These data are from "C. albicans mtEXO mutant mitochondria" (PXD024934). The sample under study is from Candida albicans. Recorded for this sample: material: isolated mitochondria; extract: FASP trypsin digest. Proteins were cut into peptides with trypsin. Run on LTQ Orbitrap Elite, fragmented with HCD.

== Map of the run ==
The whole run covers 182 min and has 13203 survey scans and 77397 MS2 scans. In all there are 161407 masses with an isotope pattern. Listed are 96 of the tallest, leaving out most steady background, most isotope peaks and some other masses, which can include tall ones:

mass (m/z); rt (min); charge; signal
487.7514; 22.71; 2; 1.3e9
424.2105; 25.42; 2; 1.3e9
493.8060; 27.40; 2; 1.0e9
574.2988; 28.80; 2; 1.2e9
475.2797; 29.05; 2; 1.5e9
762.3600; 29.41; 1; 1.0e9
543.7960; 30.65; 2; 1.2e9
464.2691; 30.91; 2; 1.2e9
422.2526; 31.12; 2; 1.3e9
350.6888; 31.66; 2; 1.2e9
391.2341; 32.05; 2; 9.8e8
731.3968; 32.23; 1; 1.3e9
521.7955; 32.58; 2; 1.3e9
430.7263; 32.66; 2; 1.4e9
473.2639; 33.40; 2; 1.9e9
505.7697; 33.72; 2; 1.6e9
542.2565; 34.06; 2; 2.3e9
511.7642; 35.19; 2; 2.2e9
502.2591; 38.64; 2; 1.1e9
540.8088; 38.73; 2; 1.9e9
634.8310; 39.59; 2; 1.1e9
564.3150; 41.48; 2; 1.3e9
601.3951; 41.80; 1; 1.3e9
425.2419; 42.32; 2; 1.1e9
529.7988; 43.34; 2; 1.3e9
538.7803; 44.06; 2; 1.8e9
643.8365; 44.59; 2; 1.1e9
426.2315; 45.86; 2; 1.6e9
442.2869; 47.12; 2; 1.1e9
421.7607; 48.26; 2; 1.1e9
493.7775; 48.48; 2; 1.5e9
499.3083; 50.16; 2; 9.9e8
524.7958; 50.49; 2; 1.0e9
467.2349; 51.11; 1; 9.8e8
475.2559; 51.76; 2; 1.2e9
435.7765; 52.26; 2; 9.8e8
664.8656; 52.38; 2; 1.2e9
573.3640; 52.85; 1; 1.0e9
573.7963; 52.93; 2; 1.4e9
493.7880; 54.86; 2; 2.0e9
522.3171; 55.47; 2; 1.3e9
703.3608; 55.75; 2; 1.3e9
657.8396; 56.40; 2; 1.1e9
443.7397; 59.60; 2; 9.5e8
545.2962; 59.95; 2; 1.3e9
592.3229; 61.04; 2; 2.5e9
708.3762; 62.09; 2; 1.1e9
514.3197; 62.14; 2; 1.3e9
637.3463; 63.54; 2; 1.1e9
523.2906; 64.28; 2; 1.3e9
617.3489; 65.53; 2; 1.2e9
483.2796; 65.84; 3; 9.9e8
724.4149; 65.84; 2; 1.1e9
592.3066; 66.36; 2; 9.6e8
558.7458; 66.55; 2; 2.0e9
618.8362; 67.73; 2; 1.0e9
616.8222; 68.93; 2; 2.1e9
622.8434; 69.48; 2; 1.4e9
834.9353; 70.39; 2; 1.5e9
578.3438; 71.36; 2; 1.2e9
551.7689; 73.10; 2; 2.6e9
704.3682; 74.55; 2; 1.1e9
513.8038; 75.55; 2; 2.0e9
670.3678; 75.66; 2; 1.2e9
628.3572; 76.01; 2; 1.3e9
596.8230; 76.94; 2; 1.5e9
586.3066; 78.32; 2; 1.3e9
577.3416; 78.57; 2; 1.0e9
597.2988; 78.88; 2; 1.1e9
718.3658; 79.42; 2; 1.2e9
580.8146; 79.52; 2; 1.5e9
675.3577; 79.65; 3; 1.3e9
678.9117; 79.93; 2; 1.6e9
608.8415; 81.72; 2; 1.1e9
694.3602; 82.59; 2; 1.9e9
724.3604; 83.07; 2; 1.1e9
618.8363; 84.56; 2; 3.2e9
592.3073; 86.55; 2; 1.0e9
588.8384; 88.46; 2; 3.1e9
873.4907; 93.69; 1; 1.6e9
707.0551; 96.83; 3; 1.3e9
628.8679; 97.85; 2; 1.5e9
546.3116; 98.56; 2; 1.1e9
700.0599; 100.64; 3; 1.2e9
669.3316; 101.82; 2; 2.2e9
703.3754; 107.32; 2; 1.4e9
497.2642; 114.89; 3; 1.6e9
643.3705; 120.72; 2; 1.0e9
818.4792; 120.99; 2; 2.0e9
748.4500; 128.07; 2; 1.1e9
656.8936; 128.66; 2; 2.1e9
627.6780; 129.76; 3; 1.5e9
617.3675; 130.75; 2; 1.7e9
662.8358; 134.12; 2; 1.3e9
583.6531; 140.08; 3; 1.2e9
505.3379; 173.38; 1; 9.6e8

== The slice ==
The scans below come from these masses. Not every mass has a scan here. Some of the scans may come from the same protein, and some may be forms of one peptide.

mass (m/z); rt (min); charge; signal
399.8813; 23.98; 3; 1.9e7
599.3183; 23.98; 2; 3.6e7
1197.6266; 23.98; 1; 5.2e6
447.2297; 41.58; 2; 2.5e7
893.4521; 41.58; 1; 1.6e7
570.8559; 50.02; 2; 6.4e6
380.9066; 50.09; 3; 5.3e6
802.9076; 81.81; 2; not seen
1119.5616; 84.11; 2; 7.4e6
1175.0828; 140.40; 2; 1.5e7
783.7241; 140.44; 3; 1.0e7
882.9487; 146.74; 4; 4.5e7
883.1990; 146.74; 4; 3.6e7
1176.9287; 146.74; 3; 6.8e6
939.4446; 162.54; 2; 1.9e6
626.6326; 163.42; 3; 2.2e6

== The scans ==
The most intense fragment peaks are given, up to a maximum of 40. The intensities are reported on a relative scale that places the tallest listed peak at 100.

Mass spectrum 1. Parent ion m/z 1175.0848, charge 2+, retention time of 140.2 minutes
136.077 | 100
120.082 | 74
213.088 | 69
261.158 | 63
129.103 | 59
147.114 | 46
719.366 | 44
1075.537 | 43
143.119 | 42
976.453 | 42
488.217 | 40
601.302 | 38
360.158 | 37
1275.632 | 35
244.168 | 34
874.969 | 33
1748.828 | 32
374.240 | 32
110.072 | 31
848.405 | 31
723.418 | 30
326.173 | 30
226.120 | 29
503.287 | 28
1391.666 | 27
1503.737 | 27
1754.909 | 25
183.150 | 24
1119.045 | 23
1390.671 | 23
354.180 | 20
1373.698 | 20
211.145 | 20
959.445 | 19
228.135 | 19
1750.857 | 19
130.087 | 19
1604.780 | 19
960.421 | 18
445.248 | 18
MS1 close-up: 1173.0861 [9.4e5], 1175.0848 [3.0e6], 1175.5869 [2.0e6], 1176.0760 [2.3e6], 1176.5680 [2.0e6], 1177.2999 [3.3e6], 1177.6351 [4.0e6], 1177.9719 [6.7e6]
Peptide call: IPDFQSGTLDSLVQESEELNK
Confidence in the match: 99%
Source protein: V-type proton ATPase subunit C (VMA5, Q5A2U9)
Explained peaks: 120.082: imm(F), 129.103: y(1)-H2O, 130.087: y(1)-NH3, 147.114: y(1), 183.150: a(2), 211.145: b(2), 213.088: internal-PD, 228.135: internal-VQ, 261.158: y(2), 326.173: b(3), 360.158: internal-PDF, 374.240: y(3), 488.217: internal-PDFQ, 503.287: y(4), 601.302: b(5), 719.366: y(6), 848.405: y(7), 959.445: y(8)-NH3, 976.453: y(8), 1075.537: y(9), 1275.632: y(11), 1373.698: b(13), 1390.671: y(12), 1391.666: y(12) 13C, 1503.737: y(13), 1604.780: y(14), 1748.828: y(16)

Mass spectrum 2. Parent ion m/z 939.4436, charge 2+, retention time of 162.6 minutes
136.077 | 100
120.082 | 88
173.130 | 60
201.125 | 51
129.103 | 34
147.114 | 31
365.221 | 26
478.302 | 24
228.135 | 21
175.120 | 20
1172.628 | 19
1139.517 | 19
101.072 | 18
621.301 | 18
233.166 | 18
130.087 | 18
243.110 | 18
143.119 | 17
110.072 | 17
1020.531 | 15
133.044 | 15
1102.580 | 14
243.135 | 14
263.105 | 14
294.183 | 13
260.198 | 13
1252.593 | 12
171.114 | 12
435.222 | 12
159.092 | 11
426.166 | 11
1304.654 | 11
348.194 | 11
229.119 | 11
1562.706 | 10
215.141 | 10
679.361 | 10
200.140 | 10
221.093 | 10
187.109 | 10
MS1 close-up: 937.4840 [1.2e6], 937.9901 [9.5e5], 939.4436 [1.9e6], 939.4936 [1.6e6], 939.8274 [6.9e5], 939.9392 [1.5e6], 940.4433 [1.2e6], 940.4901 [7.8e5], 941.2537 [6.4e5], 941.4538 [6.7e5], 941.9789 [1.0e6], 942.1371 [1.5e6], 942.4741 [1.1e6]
Peptide call: SIFDYIENFQWNSSK
Confidence in the match: 99%
Source protein: V-type proton ATPase subunit C (VMA5, Q5A2U9)
Explained peaks: 101.072: imm(Q), 120.082: imm(F), 129.103: y(1)-H2O, 130.087: y(1)-NH3, 136.077: imm(Y), 147.114: y(1), 159.092: imm(W), 173.130: a(2), 201.125: b(2), 215.141: internal-IE-CO, 243.135: internal-IE, 263.105: internal-FD, 348.194: b(3), 426.166: internal-FDY, 435.222: y(4), 621.301: y(5), 1139.517: y(9), 1252.593: y(10)

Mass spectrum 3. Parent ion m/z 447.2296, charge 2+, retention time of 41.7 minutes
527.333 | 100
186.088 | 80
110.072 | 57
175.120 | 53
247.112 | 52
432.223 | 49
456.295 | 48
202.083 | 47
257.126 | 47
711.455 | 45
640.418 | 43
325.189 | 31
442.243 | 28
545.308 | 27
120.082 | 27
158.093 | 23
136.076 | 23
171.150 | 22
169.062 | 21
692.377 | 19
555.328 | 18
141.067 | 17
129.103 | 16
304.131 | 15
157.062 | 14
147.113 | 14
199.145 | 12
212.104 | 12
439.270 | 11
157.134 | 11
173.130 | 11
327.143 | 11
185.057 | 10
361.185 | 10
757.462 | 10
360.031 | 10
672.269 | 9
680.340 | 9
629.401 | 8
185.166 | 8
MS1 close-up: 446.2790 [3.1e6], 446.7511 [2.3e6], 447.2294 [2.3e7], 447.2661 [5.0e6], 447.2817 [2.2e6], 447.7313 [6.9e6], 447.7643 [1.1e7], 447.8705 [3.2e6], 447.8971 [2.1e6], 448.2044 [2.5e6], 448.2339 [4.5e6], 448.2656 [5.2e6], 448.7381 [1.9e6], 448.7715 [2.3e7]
Peptide call: SNFLAADR
Confidence in the match: 99%
Source protein: V-type proton ATPase subunit C (VMA5, Q5A2U9)
Explained peaks: 120.082: imm(F), 158.093: y(1)-NH3, 175.120: y(1), 185.057: b(2)-NH3, 202.083: b(2), 361.185: y(3), 432.223: y(4), 545.308: y(5), 692.377: y(6)

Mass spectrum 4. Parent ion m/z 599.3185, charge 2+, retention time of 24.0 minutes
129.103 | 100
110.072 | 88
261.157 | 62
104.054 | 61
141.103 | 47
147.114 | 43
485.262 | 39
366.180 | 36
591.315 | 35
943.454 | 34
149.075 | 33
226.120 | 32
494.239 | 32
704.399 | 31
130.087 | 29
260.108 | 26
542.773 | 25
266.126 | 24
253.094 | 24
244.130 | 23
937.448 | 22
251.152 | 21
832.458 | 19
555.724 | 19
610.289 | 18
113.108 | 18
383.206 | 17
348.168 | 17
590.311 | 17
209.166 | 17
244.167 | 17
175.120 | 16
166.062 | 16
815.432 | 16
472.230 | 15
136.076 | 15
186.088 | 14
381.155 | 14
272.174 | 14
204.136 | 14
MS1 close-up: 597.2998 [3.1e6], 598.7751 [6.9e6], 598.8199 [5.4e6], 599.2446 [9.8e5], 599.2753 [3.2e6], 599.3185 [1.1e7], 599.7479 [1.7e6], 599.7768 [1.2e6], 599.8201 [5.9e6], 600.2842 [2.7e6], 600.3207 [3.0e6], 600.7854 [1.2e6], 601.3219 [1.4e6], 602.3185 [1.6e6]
Peptide call: IDHQLGSSVNK
Confidence in the match: 99%
Source protein: V-type proton ATPase subunit C (VMA5, Q5A2U9)
Explained peaks: 110.072: imm(H), 129.103: y(1)-H2O, 130.087: y(1)-NH3, 147.114: y(1), 244.130: y(2)-NH3, 253.094: internal-DH, 261.157: y(2), 266.126: internal-HQ, 348.168: b(3)-H2O, 366.180: b(3), 381.155: internal-DHQ, 485.262: y(9)++, 494.239: b(4), 542.773: y(10)++, 590.311: prec-H2O++, 591.315: y(6), 704.399: y(7), 815.432: y(8)-NH3, 832.458: y(8)

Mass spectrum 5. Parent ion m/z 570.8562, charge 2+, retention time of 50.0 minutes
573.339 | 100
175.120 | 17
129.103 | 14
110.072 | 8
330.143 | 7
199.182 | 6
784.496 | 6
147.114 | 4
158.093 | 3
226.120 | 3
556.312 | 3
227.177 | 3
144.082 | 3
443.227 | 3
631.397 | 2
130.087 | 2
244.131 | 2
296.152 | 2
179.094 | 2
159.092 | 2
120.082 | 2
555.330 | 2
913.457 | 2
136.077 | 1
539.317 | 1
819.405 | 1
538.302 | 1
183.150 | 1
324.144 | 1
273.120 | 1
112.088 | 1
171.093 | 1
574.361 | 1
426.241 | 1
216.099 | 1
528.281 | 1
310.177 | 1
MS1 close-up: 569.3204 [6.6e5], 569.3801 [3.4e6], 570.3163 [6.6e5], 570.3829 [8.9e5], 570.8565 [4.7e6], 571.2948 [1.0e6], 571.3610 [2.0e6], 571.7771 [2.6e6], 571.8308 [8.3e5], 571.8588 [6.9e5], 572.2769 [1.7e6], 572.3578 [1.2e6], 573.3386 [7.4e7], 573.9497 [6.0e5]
Peptide call: LDKPISQLVK
Confidence in the match: 90%
Source protein: V-type proton ATPase subunit C (VMA5, Q5A2U9)
Explained peaks: 129.103: y(1)-H2O, 130.087: y(1)-NH3, 147.114: y(1), 574.361: y(5), 784.496: y(7)

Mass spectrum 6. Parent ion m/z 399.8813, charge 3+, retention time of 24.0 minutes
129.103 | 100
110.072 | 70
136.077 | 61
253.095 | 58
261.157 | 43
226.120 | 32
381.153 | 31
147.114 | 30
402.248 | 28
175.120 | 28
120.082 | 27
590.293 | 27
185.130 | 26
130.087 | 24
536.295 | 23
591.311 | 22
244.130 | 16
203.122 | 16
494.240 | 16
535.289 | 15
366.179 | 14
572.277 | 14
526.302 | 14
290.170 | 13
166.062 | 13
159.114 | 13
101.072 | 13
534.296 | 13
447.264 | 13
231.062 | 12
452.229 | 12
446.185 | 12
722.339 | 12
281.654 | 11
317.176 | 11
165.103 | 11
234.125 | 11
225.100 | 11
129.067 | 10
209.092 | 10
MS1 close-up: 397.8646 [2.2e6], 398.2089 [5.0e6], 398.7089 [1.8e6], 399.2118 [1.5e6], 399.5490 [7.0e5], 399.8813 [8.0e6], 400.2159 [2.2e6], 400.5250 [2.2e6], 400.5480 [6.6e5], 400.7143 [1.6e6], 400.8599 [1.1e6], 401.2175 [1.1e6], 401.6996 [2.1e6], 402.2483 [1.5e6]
The same neutral mass as scan 4, at another charge and at about the same time. The peaks in common include that scan's b(3), b(4), y(1), y(2) and y(6).
Peptide call: IDHQLGSSVNK
Confidence in the match: 99%
Source protein: V-type proton ATPase subunit C (VMA5, Q5A2U9)
Explained peaks: 101.072: imm(Q), 110.072: imm(H), 129.103: y(1)-H2O, 130.087: y(1)-NH3, 147.114: y(1), 244.130: y(2)-NH3, 261.157: y(2), 366.179: b(3), 381.153: internal-DHQ, 447.264: y(4), 494.240: b(4), 534.296: y(5), 590.293: b(5)-NH3, 591.311: y(6)

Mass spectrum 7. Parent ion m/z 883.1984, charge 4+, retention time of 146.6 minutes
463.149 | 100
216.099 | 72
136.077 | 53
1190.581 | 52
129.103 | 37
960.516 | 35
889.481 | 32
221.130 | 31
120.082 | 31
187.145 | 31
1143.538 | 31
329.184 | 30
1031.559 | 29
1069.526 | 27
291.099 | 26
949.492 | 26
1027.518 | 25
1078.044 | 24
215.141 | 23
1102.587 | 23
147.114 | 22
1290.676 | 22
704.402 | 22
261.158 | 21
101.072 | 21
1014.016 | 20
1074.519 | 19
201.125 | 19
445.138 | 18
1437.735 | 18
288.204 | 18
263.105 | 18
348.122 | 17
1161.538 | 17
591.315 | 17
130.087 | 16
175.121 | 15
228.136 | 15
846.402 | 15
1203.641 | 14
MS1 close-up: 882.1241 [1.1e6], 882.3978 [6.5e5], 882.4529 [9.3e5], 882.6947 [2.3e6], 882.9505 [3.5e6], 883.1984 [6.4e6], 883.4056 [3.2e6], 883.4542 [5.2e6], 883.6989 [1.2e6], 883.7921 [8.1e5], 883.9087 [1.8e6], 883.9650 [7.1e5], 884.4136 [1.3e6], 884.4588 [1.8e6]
Peptide call: IPDFQSGTLDSLVQESEELNKIDHQLGSSVNK selected as M+2
Confidence in the match: 90%
Source protein: V-type proton ATPase subunit C (VMA5, Q5A2U9)
Explained peaks: 101.072: imm(Q), 120.082: imm(F), 129.103: y(1)-H2O, 130.087: y(1)-NH3, 147.114: y(1), 261.158: y(2), 591.315: y(6), 704.402: y(7), 846.402: b(8), 949.492: y(17)++, 1014.016: y(18)++, 1069.526: y(19)-NH3++, 1074.519: b(10), 1078.044: y(19)++, 1143.538: b(11)-H2O

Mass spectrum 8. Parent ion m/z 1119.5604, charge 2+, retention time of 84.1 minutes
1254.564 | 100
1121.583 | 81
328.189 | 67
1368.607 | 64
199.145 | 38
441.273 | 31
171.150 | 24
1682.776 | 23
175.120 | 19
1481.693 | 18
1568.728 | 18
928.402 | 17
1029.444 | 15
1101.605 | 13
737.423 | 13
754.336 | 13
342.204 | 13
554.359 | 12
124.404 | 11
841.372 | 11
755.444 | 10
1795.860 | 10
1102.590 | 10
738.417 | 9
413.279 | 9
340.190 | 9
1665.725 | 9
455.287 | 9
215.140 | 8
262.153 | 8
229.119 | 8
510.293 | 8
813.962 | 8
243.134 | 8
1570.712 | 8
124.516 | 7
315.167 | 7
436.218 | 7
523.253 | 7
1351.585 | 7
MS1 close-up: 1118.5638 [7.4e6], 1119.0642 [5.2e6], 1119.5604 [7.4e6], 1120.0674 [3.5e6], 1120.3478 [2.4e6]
Peptide call: VVEILNSINPQTSSGSSSSSSR selected as M+2
Confidence in the match: 99%
Source protein: V-type proton ATPase subunit C (VMA5, Q5A2U9)
Explained peaks: 171.150: a(2), 175.120: y(1), 199.145: b(2), 215.140: internal-EI-CO, 229.119: internal-VE, 243.134: internal-EI, 262.153: y(2), 315.167: internal-LNS, 328.189: b(3), 342.204: internal-VEI, 413.279: a(4), 436.218: y(4), 441.273: b(4), 455.287: internal-VEIL, 523.253: y(5), 554.359: b(5), 737.423: b(7)-H2O, 754.336: y(8), 841.372: y(9), 928.402: y(10), 1029.444: y(11), 1254.564: y(13), 1351.585: y(14)-NH3, 1368.607: y(14), 1481.693: y(15), 1568.728: y(16), 1682.776: y(17), 1795.860: y(18)

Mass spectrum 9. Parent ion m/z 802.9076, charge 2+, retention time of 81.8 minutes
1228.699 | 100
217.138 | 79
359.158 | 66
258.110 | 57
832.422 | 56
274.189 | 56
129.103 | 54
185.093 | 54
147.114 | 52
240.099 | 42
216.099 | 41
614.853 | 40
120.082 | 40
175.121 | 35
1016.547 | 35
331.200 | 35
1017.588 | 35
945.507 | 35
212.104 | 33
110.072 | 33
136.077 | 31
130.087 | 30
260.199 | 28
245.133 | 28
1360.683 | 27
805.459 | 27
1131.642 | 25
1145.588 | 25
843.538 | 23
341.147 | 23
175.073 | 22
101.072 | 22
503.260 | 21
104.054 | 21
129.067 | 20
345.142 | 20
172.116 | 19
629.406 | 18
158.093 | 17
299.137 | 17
Peptide call: MISQEAITLDNDVR
Confidence in the match: 99%
Source protein: V-type proton ATPase subunit C (VMA5, Q5A2U9)
Explained peaks: 101.072: imm(Q), 104.054: imm(M), 158.093: y(1)-NH3, 175.121: y(1), 217.138: a(2), 245.133: b(2), 274.189: y(2), 345.142: internal-SQE, 503.260: y(4), 832.422: y(7), 945.507: y(8), 1016.547: y(9), 1145.588: y(10), 1360.683: y(12)
Probable second peptide in the scan: SSTTPNSSTIQQILK [z=2] - 147.114: y(1), 175.073: b(2), 260.199: y(2), 629.406: y(5), 843.538: y(7), 1131.642: y(10), 1228.699: y(11)

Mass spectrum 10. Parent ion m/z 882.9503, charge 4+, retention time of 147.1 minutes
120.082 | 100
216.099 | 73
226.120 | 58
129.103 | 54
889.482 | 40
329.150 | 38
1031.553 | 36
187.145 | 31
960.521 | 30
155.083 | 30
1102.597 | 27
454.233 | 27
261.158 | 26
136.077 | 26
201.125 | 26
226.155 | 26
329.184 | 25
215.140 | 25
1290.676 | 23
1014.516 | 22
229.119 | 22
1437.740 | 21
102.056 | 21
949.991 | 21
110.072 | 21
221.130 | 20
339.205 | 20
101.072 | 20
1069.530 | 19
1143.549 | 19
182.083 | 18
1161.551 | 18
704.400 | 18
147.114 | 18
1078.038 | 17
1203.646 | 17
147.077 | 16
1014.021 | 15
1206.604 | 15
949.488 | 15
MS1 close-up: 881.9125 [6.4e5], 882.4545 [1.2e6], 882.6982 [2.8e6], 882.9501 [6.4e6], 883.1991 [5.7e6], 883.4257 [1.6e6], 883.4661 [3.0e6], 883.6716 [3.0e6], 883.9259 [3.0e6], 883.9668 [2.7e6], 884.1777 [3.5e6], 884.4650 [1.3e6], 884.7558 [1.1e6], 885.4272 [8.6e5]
Peptide call: IPDFQSGTLDSLVQESEELNKIDHQLGSSVNK selected as M+1
Confidence in the match: 60%
Source protein: V-type proton ATPase subunit C (VMA5, Q5A2U9), if the peptide is right
Explained peaks: 101.072: imm(Q), 102.056: imm(E), 110.072: imm(H), 120.082: imm(F), 129.103: y(1)-H2O, 147.114: y(1), 261.158: y(2), 704.400: y(7), 949.488: y(17)++, 949.991: y(17)++ 13C, 1014.021: y(18)++, 1014.516: y(18)++ 13C, 1069.530: y(19)-NH3++, 1078.038: y(19)++, 1143.549: b(11)-H2O, 1161.551: b(11)

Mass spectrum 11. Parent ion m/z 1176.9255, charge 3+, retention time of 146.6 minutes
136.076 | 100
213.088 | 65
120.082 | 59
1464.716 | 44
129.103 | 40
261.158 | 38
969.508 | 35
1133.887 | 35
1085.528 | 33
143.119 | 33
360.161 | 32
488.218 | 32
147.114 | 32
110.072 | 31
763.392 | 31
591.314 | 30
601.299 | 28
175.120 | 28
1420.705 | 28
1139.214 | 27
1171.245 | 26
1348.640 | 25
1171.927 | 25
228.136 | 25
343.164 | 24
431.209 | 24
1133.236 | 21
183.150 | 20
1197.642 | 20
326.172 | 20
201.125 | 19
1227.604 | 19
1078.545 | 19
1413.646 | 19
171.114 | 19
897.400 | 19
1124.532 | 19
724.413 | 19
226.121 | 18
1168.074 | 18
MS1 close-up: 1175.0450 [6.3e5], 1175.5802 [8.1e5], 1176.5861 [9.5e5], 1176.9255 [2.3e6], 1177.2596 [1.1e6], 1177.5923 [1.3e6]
Peptide call: IPDFQSGTLDSLVQESEELN[Deamidated]KIDHQLGSSVNK
Confidence in the match: 45%
Alternatives: IPDFQSGTLDSLVQESEELNKIDHQLGSSVNK selected as M+1 [30%]; IPDFQSGTLDSLVQ[Deamidated]ESEELNKIDHQLGSSVNK [15%]
The 1 Da shift has two readings: isotope or deamidation.
Source protein: V-type proton ATPase subunit C (VMA5, Q5A2U9)
Explained peaks under the best match: 110.072: imm(H), 120.082: imm(F), 129.103: y(1)-H2O, 147.114: y(1), 183.150: a(2), 261.158: y(2), 326.172: b(3), 488.218: internal-PDFQ, 591.314: y(6), 601.299: b(5), 969.508: y(9), 1078.545: y(19)++, 1171.245: prec-NH3+++, 1197.642: y(11), 1464.716: y(27)++

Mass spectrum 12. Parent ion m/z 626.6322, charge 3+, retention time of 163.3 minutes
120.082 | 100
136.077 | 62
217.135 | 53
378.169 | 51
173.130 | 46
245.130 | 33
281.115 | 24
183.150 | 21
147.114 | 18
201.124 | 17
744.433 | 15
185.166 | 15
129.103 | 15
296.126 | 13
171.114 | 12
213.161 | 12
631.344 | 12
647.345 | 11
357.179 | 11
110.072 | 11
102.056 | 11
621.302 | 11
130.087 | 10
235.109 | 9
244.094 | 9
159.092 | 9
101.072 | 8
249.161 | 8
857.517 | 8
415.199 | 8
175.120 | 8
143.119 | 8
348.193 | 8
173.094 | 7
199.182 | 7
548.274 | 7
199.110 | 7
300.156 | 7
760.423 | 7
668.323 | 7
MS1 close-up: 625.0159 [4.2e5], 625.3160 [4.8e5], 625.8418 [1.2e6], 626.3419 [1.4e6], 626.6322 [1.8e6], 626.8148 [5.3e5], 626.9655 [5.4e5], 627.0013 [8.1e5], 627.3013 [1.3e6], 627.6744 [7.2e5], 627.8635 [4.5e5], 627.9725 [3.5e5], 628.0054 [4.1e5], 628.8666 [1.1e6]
The same neutral mass as scan 2, in a different charge state. Recurring here: that scan's b(2), b(3), y(1) and y(5).
Peptide call: SIFDYIENFQWNSSK
Confidence in the match: 90%
Source protein: V-type proton ATPase subunit C (VMA5, Q5A2U9)
Explained peaks: 101.072: imm(Q), 102.056: imm(E), 120.082: imm(F), 129.103: y(1)-H2O, 130.087: y(1)-NH3, 136.077: imm(Y), 147.114: y(1), 159.092: imm(W), 173.130: a(2), 201.124: b(2), 348.193: b(3), 357.179: internal-IEN, 621.302: y(5)

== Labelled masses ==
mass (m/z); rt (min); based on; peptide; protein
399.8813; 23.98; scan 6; IDHQLGSSVNK; VMA5
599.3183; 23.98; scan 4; IDHQLGSSVNK; VMA5
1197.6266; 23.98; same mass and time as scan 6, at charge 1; IDHQLGSSVNK; VMA5
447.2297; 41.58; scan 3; SNFLAADR; VMA5
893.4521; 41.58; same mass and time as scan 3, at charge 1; SNFLAADR; VMA5
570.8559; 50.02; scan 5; LDKPISQLVK; VMA5
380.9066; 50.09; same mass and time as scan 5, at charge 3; LDKPISQLVK; VMA5
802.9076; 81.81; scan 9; MISQEAITLDNDVR; VMA5
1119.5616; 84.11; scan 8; VVEILNSINPQTSSGSSSSSSR selected as M+2; VMA5
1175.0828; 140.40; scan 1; IPDFQSGTLDSLVQESEELNK; VMA5
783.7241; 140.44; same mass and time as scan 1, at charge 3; IPDFQSGTLDSLVQESEELNK; VMA5
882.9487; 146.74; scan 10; IPDFQSGTLDSLVQESEELNKIDHQLGSSVNK selected as M+1 (uncertain); VMA5, if the peptide is right
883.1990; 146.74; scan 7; IPDFQSGTLDSLVQESEELNKIDHQLGSSVNK selected as M+2; VMA5
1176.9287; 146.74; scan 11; IPDFQSGTLDSLVQESEELN[Deamidated]KIDHQLGSSVNK (uncertain); VMA5
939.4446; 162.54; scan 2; SIFDYIENFQWNSSK; VMA5
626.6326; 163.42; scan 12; SIFDYIENFQWNSSK; VMA5

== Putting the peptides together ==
- Scans 1, 2, 3, 4, 5, 6, 7, 8, 9, 11 and 12: 8 peptides of V-type proton ATPase subunit C (VMA5, Q5A2U9). These scans cover residues 43-96, 102-116, 119-142 and 153-160 of its 388 residues. Scan 10 may belong here too.